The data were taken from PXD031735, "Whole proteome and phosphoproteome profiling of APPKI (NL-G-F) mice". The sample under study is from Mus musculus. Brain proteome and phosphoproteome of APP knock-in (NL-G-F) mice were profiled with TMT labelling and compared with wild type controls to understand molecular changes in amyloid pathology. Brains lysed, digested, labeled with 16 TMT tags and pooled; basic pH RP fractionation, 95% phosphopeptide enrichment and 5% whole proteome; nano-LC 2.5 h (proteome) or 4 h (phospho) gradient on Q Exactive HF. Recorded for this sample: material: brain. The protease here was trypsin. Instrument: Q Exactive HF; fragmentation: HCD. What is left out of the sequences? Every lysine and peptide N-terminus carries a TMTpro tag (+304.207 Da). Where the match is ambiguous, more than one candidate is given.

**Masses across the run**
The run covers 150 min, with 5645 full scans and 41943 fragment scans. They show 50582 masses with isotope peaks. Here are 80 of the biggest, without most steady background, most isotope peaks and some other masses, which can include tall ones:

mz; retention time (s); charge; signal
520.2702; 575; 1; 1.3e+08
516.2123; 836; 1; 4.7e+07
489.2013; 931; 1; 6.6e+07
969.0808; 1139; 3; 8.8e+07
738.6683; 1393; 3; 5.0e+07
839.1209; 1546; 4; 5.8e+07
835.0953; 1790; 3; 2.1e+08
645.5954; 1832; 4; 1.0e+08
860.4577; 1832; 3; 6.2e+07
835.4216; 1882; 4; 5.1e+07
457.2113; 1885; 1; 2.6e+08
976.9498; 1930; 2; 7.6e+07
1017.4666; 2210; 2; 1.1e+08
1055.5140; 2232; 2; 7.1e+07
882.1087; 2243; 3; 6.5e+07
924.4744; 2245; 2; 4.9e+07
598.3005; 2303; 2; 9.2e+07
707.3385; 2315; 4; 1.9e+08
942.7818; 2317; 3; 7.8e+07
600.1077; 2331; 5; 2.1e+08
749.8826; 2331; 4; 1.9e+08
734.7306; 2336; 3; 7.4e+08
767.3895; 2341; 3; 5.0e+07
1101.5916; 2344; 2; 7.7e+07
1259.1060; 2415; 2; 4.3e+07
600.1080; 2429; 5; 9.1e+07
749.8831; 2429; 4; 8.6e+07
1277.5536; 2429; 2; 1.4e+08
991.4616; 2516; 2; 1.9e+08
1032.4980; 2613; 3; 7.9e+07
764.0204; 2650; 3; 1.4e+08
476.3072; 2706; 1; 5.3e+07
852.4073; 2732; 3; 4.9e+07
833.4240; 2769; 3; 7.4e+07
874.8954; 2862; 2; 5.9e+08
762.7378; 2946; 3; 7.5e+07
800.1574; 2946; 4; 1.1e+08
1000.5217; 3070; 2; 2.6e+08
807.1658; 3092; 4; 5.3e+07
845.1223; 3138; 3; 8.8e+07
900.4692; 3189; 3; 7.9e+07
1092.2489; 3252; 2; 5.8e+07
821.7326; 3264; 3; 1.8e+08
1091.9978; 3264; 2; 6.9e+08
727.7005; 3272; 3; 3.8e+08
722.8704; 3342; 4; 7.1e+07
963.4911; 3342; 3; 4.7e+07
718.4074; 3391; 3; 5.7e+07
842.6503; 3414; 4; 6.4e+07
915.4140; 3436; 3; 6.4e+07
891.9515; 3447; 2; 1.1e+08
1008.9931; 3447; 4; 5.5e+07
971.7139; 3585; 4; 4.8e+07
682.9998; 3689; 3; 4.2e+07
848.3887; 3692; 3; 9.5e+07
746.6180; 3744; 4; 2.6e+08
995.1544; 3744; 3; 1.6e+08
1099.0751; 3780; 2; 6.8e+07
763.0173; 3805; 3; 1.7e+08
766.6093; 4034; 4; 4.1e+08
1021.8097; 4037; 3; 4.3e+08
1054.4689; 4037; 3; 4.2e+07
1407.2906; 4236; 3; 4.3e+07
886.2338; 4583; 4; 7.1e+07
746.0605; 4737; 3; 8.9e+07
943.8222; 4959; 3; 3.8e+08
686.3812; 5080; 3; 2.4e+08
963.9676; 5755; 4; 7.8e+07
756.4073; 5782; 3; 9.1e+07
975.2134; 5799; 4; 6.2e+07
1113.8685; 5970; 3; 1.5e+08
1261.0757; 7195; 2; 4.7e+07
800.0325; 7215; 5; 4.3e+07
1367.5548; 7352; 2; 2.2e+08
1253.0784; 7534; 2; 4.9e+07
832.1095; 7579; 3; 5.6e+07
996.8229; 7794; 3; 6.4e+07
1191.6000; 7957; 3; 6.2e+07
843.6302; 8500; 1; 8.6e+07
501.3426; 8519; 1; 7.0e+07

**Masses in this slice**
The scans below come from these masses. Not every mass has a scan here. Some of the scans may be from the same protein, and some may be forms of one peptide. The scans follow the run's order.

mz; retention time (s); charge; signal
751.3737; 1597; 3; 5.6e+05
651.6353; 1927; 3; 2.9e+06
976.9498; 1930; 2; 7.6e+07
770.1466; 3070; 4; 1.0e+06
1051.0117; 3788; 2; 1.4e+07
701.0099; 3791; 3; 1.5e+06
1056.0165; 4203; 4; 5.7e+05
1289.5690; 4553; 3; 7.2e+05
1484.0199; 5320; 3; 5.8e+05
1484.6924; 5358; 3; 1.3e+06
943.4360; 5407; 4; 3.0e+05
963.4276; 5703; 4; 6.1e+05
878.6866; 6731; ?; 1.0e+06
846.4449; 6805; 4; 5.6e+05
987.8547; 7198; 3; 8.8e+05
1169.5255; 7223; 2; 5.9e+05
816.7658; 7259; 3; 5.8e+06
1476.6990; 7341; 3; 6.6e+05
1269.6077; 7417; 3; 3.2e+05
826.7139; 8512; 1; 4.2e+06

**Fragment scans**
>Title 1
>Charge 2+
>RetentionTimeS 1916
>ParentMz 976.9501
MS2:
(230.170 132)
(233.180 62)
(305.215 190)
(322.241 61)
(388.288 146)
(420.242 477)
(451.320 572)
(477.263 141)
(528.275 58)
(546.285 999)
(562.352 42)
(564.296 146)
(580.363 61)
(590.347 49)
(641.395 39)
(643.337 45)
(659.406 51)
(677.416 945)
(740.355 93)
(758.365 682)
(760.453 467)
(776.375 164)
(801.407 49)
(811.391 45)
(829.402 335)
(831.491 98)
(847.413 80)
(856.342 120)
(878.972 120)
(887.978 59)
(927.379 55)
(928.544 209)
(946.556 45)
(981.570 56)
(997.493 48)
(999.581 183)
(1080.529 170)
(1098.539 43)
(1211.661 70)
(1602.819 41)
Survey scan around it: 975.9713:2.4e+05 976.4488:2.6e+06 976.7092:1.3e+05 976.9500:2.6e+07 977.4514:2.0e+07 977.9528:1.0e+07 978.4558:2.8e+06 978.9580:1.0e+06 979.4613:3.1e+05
Explained peaks: y1 at 451.320, y2 at 580.363, y3 at 677.416, b1 at 420.242, b2 at 477.263, b5 at 856.342, b6 at 927.379, y2-18 at 562.352, y3-18 at 659.406, y4-98 at 760.453, y5-98 at 831.491, y6-98 at 928.544, y7-98 at 999.581, y7-17 at 1080.529, y9-98 at 1211.661, b3-98 at 546.285, b4-98 at 643.337, b5-98 at 758.365, b6-98 at 829.402, b8-98 at 997.493, cleaved tag at 305.215
Suggested sequence: DGS(ph)PDAPAT(ph)PEK
How sure: almost certain, 99%
Protein: Microtubule-associated protein 2 (Map2, P20357)

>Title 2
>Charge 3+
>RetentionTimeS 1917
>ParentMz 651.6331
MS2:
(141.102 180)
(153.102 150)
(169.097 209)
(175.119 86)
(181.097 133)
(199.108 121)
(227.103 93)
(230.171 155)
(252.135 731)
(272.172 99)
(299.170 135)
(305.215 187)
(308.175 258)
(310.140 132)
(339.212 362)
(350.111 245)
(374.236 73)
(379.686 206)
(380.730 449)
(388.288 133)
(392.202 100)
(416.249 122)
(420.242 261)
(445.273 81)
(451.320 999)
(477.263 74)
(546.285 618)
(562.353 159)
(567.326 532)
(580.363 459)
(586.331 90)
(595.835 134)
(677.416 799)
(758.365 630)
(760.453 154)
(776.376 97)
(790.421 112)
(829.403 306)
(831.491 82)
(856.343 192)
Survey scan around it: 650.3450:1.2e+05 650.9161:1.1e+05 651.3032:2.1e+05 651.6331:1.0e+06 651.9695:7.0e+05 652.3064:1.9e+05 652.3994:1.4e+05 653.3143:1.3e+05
The same neutral mass as scan 1, in a different charge state and at about the same time. The peaks in common include that scan's b1, b2, b5, y1, y2 and y3.
Explained peaks: y1 at 451.320, y2 at 580.363, y3 at 677.416, y3(2+) at 339.212, b1 at 420.242, b2 at 477.263, b5 at 856.343, y2-18 at 562.353, y4-98 at 760.453, y4-98(2+) at 380.730, y5-98 at 831.491, y5-98(2+) at 416.249, b3-98 at 546.285, b5-98 at 758.365, b6-98 at 829.403, int(AP-28) at 141.102, int(AP) at 169.097, int(PE-28) at 199.108, int(PE) at 227.103, int(PAT(ph)) at 350.111, cleaved tag at 305.215
Suggested sequence: DGS(ph)PDAPAT(ph)PEK
How sure: almost certain, 99%
Protein: Microtubule-associated protein 2 (Map2, P20357)

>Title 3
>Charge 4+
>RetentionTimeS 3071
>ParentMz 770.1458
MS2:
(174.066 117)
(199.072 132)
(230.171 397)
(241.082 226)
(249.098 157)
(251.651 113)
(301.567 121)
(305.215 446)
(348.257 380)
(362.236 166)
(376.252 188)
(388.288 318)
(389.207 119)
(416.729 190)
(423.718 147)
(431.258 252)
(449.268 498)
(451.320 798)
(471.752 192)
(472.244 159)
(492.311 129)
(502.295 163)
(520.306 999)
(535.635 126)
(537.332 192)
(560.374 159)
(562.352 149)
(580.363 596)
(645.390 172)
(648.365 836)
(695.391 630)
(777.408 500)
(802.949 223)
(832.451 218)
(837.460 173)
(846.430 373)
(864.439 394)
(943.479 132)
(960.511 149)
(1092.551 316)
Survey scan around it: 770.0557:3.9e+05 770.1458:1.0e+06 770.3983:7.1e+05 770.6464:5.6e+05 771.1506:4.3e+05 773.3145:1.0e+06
Explained peaks: y1 at 451.320, y2 at 580.363, y3 at 695.391, y4 at 832.451, y4(2+) at 416.729, y5 at 960.511, y8(2+) at 802.949, y8(3+) at 535.635, b1 at 362.236, b2 at 449.268, b3 at 520.306, b4 at 648.365, b5 at 777.408, b6 at 864.439, b8 at 1092.551, y2-18 at 562.352, y5-17 at 943.479, y5-18(2+) at 471.752, y5-17(2+) at 472.244, y9-98(2+) at 837.460, b2-18 at 431.258, b3-18 at 502.295, b6-18 at 846.430, a3 at 492.311, int(PKN(deam)) at 645.390, cleaved tag at 305.215
Suggested sequence: GSAQESLDTIS(ph)PKN(deam)QHDEK
How sure: highly likely, 85%
Protein: Microtubule-associated protein 2 (Map2, P20357)

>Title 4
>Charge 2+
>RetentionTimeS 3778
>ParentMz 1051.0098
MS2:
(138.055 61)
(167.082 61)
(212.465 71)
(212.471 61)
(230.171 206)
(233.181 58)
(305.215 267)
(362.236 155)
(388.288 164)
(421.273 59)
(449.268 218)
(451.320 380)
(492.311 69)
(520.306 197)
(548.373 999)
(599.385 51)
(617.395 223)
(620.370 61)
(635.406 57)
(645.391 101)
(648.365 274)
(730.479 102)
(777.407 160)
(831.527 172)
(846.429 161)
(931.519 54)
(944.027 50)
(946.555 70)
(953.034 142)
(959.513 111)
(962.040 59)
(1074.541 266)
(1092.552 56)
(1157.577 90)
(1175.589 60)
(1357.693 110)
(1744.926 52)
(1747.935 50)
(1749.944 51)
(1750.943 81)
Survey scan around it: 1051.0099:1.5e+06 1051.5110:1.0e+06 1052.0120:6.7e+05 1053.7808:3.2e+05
Compared with scan 3, this peptide measures about 976.55 Da lighter. The peaks in common include that scan's b1, b2, b3, b4, b5 and y1.
Explained peaks: y1 at 451.320, y2 at 548.373, b1 at 362.236, b2 at 449.268, b3 at 520.306, b4 at 648.365, b5 at 777.407, y3-98 at 617.395, y4-98 at 730.479, y5-98 at 831.527, y6-98 at 946.555, b6-98 at 846.429, b7-98 at 959.513, b8-98 at 1074.541, b9-98 at 1175.589, a2 at 421.273, a3 at 492.311, a4 at 620.370, cleaved tag at 305.215
Suggested sequence: GSAQES(ph)LDTIS(ph)PK
How sure: almost certain, 98%
Protein: Microtubule-associated protein 2 (Map2, P20357)

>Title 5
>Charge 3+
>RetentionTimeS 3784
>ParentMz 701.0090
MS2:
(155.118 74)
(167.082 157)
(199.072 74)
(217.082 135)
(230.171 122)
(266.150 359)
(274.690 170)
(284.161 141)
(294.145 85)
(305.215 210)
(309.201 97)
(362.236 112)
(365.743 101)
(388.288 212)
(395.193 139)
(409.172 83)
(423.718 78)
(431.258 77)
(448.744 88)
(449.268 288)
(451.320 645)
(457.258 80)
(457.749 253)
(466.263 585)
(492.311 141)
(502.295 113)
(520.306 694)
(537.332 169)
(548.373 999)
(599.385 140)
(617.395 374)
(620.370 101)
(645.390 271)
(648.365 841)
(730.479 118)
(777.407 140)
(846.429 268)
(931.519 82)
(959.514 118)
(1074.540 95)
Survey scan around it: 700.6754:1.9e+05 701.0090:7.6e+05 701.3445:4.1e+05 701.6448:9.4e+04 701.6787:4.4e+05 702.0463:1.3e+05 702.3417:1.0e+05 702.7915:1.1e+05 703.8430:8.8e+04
Same neutral mass as scan 4, in a different charge state and at about the same time. Recurring here: scan 4's b1, b2, b3, b4, b5, y1 and y2.
Explained peaks: y1 at 451.320, y2 at 548.373, y2(2+) at 274.690, b1 at 362.236, b2 at 449.268, b3 at 520.306, b4 at 648.365, b5 at 777.407, y3-98 at 617.395, y3-98(2+) at 309.201, y4-98 at 730.479, y4-98(2+) at 365.743, b2-18 at 431.258, b3-18 at 502.295, b6-98 at 846.429, b7-98 at 959.514, b8-98 at 1074.540, a3 at 492.311, a4 at 620.370, int(DT-18) at 199.072, int(DT) at 217.082, cleaved tag at 305.215
Suggested sequence: GSAQES(ph)LDTIS(ph)PK
How sure: almost certain, 98%
Protein: Microtubule-associated protein 2 (Map2, P20357)

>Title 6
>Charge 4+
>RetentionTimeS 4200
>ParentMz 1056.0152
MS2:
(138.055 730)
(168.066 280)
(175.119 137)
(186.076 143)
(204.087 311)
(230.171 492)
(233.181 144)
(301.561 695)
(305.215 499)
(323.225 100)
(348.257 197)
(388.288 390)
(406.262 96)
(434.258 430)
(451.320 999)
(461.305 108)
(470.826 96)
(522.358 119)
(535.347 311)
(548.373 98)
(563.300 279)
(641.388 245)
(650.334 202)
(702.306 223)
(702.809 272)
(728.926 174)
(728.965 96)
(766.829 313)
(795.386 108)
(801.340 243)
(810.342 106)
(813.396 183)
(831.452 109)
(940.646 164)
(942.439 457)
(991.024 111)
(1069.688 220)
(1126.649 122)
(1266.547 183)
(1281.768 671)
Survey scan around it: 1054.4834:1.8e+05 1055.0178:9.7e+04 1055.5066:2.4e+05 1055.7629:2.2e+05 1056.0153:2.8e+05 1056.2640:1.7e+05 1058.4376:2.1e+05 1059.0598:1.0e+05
Explained peaks: y1 at 451.320, y3 at 940.646, y3(2+) at 470.826, y4 at 1069.688, y4(2+) at 535.347, y6 at 1281.768, y6(2+) at 641.388, b1 at 434.258, b2 at 563.300, b3 at 650.334, b4 at 813.396, b5 at 942.439, b4-18 at 795.386, a1 at 406.262, int(PDEGK) at 831.452, cleaved tag at 305.215
Suggested sequence: EESYESS(ph)GEHES(ph)LTM(ox)ESLKPDEGKK via the M+2 peak
How sure: less likely, 10%
Other contenders: EESYESS(ph)GEHESLTM(ox)ES(ph)LKPDEGKK via the M+2 peak, less likely, 10%; EESYESSGEHES(ph)LTM(ox)ES(ph)LKPDEGKK via the M+2 peak, less likely, 10%; EESYESS(ph)GEHESLT(ph)M(ox)ESLKPDEGKK via the M+2 peak, less likely, 10%
Protein: Microtubule-associated protein 2 (Map2, P20357), if the peptide is right

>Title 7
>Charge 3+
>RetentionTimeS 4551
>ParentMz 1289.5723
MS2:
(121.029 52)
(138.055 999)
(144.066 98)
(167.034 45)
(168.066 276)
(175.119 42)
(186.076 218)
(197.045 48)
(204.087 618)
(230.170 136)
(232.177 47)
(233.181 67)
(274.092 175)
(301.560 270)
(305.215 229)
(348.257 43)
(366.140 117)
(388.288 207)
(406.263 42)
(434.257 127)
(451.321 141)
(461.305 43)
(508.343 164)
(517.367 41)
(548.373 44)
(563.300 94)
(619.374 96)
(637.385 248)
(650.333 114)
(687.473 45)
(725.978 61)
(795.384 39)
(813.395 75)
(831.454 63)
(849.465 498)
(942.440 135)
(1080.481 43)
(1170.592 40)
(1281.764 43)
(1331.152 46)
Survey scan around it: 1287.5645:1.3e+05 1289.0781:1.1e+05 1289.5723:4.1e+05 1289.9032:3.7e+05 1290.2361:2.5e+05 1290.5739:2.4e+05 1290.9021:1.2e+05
Explained peaks: y1 at 451.321, y2 at 508.343, y3 at 637.385, y5 at 849.465, y6 at 1281.764, b1 at 434.257, b2 at 563.300, b3 at 650.333, b4 at 813.395, b5 at 942.440, y3-18 at 619.374, y5-18 at 831.454, b4-18 at 795.384, a1 at 406.263, cleaved tag at 305.215
Suggested sequence: EESYES(ph)S(ph)GEHES(ph)LTM(ox)ESLKPDEGK
How sure: less likely, 15%
Other contenders: EESYES(ph)SGEHES(ph)LTM(ox)ES(ph)LKPDEGK, less likely, 10%; EESYES(ph)S(ph)GEHESLTM(ox)ES(ph)LKPDEGK, less likely, 10%; EESYES(ph)S(ph)GEHESLT(ph)M(ox)ESLKPDEGK, less likely, 10%
Protein: Microtubule-associated protein 2 (Map2, P20357), if the peptide is right

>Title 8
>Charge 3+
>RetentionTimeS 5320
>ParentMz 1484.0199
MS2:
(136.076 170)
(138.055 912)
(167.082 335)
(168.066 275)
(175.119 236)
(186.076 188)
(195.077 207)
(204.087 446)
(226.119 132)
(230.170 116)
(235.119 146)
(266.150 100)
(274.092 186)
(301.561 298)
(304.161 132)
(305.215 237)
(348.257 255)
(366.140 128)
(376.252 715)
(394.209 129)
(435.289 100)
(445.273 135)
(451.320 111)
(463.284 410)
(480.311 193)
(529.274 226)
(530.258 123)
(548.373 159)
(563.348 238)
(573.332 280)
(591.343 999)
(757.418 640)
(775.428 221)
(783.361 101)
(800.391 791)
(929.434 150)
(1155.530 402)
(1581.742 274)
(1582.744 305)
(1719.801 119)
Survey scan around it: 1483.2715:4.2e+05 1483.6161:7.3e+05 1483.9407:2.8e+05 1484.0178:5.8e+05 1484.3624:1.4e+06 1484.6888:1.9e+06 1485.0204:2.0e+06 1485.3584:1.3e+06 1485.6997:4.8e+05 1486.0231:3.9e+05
Explained peaks: y1 at 175.119, y2 at 304.161, y4 at 529.274, y7 at 800.391, y8 at 929.434, y10 at 1155.530, y14 at 1581.742, b1 at 376.252, b2 at 463.284, b3 at 591.343, b5 at 775.428, y7-17 at 783.361, b2-18 at 445.273, b3-18 at 573.332, b5-18 at 757.418, a1 at 348.257, a2 at 435.289, a3 at 563.348, int(QP) at 226.119, int(HP) at 235.119, int(PPA) at 266.150, int(PPAQ) at 394.209, Y immonium at 136.076, cleaved tag at 305.215, y14 M+1 at 1582.744
Suggested sequence: ASQPSPPAQEAGYSTLAQSYT(ph)PDHPSELPEEPSSPQER
How sure: less likely, 25%
Other contenders: ASQPS(ph)PPAQEAGYSTLAQSYTPDHPSELPEEPSSPQER, less likely, 20%; ASQPSPPAQEAGYS(ph)TLAQSYTPDHPSELPEEPSSPQER, less likely, 15%; ASQPSPPAQEAGYSTLAQS(ph)YTPDHPSELPEEPSSPQER, less likely, 10%
Protein: Microtubule-associated protein 2 (Map2, P20357), if the peptide is right

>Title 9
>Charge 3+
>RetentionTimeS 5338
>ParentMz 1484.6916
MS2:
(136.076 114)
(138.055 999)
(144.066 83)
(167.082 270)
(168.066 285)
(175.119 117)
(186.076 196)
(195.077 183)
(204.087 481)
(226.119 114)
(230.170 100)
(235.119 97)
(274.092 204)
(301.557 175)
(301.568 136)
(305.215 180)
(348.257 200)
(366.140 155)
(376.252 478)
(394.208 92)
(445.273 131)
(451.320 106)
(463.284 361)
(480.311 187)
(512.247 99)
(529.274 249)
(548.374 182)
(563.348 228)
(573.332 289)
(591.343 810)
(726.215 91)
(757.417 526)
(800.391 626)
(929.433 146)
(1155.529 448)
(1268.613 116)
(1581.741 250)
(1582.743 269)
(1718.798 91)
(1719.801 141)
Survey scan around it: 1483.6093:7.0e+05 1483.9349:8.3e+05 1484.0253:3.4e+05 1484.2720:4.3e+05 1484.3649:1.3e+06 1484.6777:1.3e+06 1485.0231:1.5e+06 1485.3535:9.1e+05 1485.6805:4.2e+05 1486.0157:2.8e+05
Explained peaks: y1 at 175.119, y4 at 529.274, y7 at 800.391, y8 at 929.433, y10 at 1155.529, y11 at 1268.613, y14 at 1581.741, y15 at 1718.798, b1 at 376.252, b2 at 463.284, b3 at 591.343, y4-17 at 512.247, b2-18 at 445.273, b3-18 at 573.332, b5-98 at 757.417, a1 at 348.257, a3 at 563.348, int(QP) at 226.119, int(HP) at 235.119, int(PPAQ) at 394.208, Y immonium at 136.076, cleaved tag at 305.215, y14 M+1 at 1582.743, y15 M+1 at 1719.801
Suggested sequence: ASQPS(ph)PPAQEAGYSTLAQSYTPDHPSELPEEPSSPQER via the M+2 peak
How sure: highly likely, 85%
Protein: Microtubule-associated protein 2 (Map2, P20357)

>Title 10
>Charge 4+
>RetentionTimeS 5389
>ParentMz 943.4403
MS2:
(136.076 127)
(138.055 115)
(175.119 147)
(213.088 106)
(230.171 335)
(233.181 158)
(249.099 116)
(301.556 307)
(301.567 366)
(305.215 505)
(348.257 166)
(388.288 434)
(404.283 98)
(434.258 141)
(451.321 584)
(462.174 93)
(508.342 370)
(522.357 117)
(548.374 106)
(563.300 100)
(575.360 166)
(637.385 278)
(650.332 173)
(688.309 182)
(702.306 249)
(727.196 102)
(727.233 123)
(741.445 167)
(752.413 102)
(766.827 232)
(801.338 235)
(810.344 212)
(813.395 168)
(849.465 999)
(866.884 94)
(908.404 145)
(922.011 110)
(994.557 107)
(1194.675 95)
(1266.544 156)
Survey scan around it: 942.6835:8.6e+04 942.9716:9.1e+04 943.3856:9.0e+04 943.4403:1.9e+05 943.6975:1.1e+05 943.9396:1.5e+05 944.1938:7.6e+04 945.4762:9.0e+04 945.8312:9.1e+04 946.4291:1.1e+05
Explained peaks: y1 at 451.321, y2 at 508.342, y3 at 637.385, y4 at 752.413, y5 at 849.465, y8(2+) at 741.445, y11(2+) at 922.011, b1 at 434.258, b2 at 563.300, b3 at 650.332, b4 at 813.395, Y immonium at 136.076, cleaved tag at 305.215
Suggested sequence: EESYES(ph)S(ph)GEHESLTMESLKPDEGK
How sure: less likely, 30%
Other contenders: EESYES(ph)SGEHES(ph)LTMESLKPDEGK, less likely, 30%; EESYESS(ph)GEHES(ph)LTMESLKPDEGK, less likely, 20%
Protein: Microtubule-associated protein 2 (Map2, P20357), if the peptide is right

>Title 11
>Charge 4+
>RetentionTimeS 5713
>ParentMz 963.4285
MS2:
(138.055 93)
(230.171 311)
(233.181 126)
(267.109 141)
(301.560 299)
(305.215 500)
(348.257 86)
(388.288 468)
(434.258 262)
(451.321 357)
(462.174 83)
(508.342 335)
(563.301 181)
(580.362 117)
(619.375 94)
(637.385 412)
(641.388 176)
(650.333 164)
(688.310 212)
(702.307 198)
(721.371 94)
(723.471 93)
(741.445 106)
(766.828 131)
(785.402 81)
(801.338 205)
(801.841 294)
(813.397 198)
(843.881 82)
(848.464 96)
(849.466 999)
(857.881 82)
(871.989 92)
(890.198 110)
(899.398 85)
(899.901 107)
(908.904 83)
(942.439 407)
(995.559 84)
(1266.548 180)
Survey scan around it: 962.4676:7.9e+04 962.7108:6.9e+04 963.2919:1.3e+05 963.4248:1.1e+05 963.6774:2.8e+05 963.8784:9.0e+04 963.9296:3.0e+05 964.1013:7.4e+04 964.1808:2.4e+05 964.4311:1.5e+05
Explained peaks: y1 at 451.321, y2 at 508.342, y3 at 637.385, y5 at 849.466, y6(2+) at 641.388, y8(2+) at 741.445, b1 at 434.258, b2 at 563.301, b3 at 650.333, b4 at 813.397, b5 at 942.439, y3-18 at 619.375, a4 at 785.402, int(EH) at 267.109, cleaved tag at 305.215
Suggested sequence: EESYESS(ph)GEHES(ph)LT(ph)MESLKPDEGK
How sure: less likely, 25%
Other contenders: EESYES(ph)S(ph)GEHES(ph)LTMESLKPDEGK, less likely, 15%; EESYES(ph)SGEHES(ph)LT(ph)MESLKPDEGK, less likely, 10%; EESYES(ph)S(ph)GEHESLT(ph)MESLKPDEGK, less likely, 10%
Protein: Microtubule-associated protein 2 (Map2, P20357), if the peptide is right

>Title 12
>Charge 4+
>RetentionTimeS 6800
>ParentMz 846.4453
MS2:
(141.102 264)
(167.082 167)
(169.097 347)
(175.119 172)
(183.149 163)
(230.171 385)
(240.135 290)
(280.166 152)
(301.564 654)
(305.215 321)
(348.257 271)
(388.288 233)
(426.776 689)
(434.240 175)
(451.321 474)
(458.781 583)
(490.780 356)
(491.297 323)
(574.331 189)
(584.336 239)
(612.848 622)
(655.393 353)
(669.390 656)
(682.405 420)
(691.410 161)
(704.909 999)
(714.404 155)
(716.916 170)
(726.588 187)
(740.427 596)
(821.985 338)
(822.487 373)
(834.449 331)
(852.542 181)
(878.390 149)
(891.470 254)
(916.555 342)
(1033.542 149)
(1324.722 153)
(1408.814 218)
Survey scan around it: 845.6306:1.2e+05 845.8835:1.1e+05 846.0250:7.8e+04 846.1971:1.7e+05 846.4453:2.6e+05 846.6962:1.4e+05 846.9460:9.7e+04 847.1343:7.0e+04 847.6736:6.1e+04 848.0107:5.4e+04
Explained peaks: y1 at 451.321, y5(2+) at 490.780, b2 at 852.542, b2(2+) at 426.776, b3(2+) at 491.297, b4(2+) at 584.336, b5(2+) at 612.848, b6(2+) at 669.390, b7 at 1408.814, b7(2+) at 704.909, b8(2+) at 740.427, y5-64 at 916.555, y5-64(2+) at 458.781, y10-98(2+) at 714.404, int(AP-28) at 141.102, int(AP) at 169.097, int(AAP) at 240.135, cleaved tag at 305.215
Suggested sequence: KDEWGLAAPIS(ph)PGPLT(ph)PM(ox)REK via the M+1 peak
How sure: almost certain, 99%
Protein: Microtubule-associated protein 2 (Map2, P20357)

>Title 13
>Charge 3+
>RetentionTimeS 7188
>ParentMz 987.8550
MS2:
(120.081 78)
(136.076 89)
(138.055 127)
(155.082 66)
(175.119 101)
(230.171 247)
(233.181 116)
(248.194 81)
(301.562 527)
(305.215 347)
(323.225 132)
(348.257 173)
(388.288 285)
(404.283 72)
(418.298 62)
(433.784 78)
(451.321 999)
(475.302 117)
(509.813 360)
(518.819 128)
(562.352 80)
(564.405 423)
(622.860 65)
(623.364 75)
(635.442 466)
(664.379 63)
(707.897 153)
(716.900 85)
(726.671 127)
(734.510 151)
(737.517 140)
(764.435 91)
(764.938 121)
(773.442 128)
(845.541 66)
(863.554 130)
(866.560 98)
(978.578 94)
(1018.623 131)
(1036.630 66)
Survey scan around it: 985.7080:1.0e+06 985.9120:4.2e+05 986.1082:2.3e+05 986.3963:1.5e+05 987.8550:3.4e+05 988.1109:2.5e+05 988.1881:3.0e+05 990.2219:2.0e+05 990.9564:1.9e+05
Explained peaks: y1 at 451.321, y2 at 564.405, y3 at 635.442, y4 at 734.510, y5 at 863.554, y6 at 978.578, b1 at 737.517, b2 at 866.560, b2(2+) at 433.784, y5-18 at 845.541, b3-98(2+) at 475.302, b4-98 at 1036.630, b4-98(2+) at 518.819, cleaved tag at 305.215
Suggested sequence: KET(ph)SPETS(ph)LIQDEVALK via the M+1 peak
How sure: less likely, 35%
Other contenders: KET(ph)SPET(ph)SLIQDEVALK via the M+1 peak, less likely, 25%; KETS(ph)PETS(ph)LIQDEVALK via the M+1 peak, less likely, 20%; KETS(ph)PET(ph)SLIQDEVALK via the M+1 peak, less likely, 15%
Protein: Microtubule-associated protein 2 (Map2, P20357)

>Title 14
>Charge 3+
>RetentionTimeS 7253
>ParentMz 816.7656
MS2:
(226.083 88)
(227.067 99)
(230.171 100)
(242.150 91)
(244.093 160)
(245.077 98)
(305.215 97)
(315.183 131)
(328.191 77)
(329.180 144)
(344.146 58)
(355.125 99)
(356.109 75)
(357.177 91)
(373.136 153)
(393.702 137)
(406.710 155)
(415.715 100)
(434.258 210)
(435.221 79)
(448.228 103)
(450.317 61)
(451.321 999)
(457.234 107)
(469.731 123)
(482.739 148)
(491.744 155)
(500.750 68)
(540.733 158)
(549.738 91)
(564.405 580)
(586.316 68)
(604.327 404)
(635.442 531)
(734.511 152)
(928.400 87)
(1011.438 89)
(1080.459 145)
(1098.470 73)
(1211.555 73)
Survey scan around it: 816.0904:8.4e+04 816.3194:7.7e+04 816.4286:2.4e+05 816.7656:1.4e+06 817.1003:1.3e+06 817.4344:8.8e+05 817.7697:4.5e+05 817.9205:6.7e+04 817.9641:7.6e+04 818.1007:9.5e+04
Explained peaks: y1 at 451.321, y2 at 564.405, y3 at 635.442, y4 at 734.511, b1 at 434.258, b5 at 928.400, b3-98 at 604.327, b6-18 at 1011.438, b7-18 at 1098.470, b8-18 at 1211.555, int(DE-18) at 227.067, int(IQ) at 242.150, int(QD) at 244.093, int(DE) at 245.077, int(DEV) at 344.146, int(QDE-18) at 355.125, int(IQD) at 357.177, int(QDE) at 373.136, cleaved tag at 305.215
Suggested sequence: ETS(ph)PETSLIQDEVALK
How sure: more likely than not, 75%
Other contenders: ET(ph)SPETSLIQDEVALK, less likely, 10%
Protein: Microtubule-associated protein 2 (Map2, P20357)

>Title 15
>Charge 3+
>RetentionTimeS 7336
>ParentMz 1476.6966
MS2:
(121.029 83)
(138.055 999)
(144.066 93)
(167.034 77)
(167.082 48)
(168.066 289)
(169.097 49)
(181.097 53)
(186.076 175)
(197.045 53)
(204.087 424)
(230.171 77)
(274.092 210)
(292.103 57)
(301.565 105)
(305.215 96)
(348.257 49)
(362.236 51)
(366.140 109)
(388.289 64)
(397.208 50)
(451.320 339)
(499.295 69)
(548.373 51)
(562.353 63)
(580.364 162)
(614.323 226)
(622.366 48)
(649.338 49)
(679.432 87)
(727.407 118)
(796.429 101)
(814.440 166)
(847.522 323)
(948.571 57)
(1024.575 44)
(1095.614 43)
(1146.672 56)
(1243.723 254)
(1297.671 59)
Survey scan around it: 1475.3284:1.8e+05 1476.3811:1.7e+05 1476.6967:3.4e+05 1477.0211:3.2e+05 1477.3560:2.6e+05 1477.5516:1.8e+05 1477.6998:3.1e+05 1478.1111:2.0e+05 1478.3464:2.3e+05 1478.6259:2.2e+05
Explained peaks: y1 at 451.320, y2 at 580.364, y3 at 679.432, y5 at 847.522, y6 at 948.571, y8 at 1146.672, y9 at 1243.723, y9(2+) at 622.366, b1 at 362.236, b2 at 499.295, b3 at 614.323, b4 at 727.407, b5 at 814.440, b7 at 1024.575, b8 at 1095.614, b10 at 1297.671, b10(2+) at 649.338, y2-18 at 562.353, b5-18 at 796.429, int(PA) at 169.097, int(PPTT) at 397.208, cleaved tag at 305.215
Suggested sequence: GHDLSPLASDILTNTS(ph)GS(ph)M(ox)DEGDDYLPPTTPAVEK
How sure: less likely, 15%
Other contenders: GHDLSPLASDILT(ph)NTS(ph)GSM(ox)DEGDDYLPPTTPAVEK, less likely, 10%; GHDLSPLASDILT(ph)NTSGS(ph)M(ox)DEGDDYLPPTTPAVEK, less likely, 10%; GHDLSPLASDILTNT(ph)SGS(ph)M(ox)DEGDDYLPPTTPAVEK, less likely, 10%
Protein: Microtubule-associated protein 2 (Map2, P20357), if the peptide is right

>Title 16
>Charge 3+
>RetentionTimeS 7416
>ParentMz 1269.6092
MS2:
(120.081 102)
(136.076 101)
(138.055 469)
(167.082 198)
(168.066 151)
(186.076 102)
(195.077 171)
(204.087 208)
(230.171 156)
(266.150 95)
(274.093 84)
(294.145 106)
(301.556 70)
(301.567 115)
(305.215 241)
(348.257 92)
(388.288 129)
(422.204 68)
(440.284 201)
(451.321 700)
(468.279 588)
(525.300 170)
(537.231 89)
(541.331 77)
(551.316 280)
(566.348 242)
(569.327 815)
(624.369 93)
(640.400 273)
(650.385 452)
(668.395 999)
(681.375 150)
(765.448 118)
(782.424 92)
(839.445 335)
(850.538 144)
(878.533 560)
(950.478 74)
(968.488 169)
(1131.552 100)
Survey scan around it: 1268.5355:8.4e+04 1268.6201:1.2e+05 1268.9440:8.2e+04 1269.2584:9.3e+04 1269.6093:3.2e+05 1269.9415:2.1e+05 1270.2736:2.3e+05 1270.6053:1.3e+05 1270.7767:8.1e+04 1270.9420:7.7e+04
Explained peaks: y1 at 451.321, y2 at 566.348, y3 at 681.375, y4 at 782.424, y5 at 839.445, y6 at 968.488, y7 at 1131.552, b1 at 468.279, b2 at 569.327, b3 at 668.395, b4 at 765.448, b5 at 878.533, y6-18 at 950.478, b2-18 at 551.316, b3-18 at 650.385, a1 at 440.284, a2 at 541.331, a3 at 640.400, a5 at 850.538, F immonium at 120.081, Y immonium at 136.076, cleaved tag at 305.215
Suggested sequence: YTVPLPS(ph)PVQDSENLSGESGSFYEGTDDK
How sure: more likely than not, 70%
Other contenders: YTVPLPSPVQDSENLSGES(ph)GSFYEGTDDK, less likely, 5%
Protein: Microtubule-associated protein 2 (Map2, P20357), if the peptide is right

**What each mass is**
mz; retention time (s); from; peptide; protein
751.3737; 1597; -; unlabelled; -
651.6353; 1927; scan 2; DGS(ph)PDAPAT(ph)PEK; Map2
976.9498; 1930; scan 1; DGS(ph)PDAPAT(ph)PEK; Map2
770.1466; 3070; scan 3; GSAQESLDTIS(ph)PKN(deam)QHDEK; Map2
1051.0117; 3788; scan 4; GSAQES(ph)LDTIS(ph)PK; Map2
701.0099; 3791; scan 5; GSAQES(ph)LDTIS(ph)PK; Map2
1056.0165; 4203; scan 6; EESYESS(ph)GEHES(ph)LTM(ox)ESLKPDEGKK via the M+2 peak (only a guess); Map2, if the peptide is right
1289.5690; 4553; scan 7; EESYES(ph)S(ph)GEHES(ph)LTM(ox)ESLKPDEGK (only a guess); Map2, if the peptide is right
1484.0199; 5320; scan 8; ASQPSPPAQEAGYSTLAQSYT(ph)PDHPSELPEEPSSPQER (only a guess); Map2, if the peptide is right
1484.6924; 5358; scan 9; ASQPS(ph)PPAQEAGYSTLAQSYTPDHPSELPEEPSSPQER via the M+2 peak; Map2
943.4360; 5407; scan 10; EESYES(ph)S(ph)GEHESLTMESLKPDEGK (only a guess); Map2, if the peptide is right
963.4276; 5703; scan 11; EESYESS(ph)GEHES(ph)LT(ph)MESLKPDEGK (only a guess); Map2, if the peptide is right
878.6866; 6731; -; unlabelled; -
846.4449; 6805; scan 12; KDEWGLAAPIS(ph)PGPLT(ph)PM(ox)REK via the M+1 peak; Map2
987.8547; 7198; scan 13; KET(ph)SPETS(ph)LIQDEVALK via the M+1 peak (site uncertain); Map2
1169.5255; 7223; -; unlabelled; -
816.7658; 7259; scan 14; ETS(ph)PETSLIQDEVALK (site uncertain); Map2
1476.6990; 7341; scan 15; GHDLSPLASDILTNTS(ph)GS(ph)M(ox)DEGDDYLPPTTPAVEK (only a guess); Map2, if the peptide is right
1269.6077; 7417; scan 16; YTVPLPS(ph)PVQDSENLSGESGSFYEGTDDK (uncertain); Map2, if the peptide is right
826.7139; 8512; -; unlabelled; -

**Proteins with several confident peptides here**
- Scans 1, 2, 3, 4, 5, 9, 12, 13 and 14: 7 peptides of Microtubule-associated protein 2 (Map2, P20357). These scans cover residues 273-293, 598-616, 622-659, 1158-1174 and 1350-1361 of its 1828 residues. Scans 6, 7, 8, 10, 11, 15 and 16 may belong here too.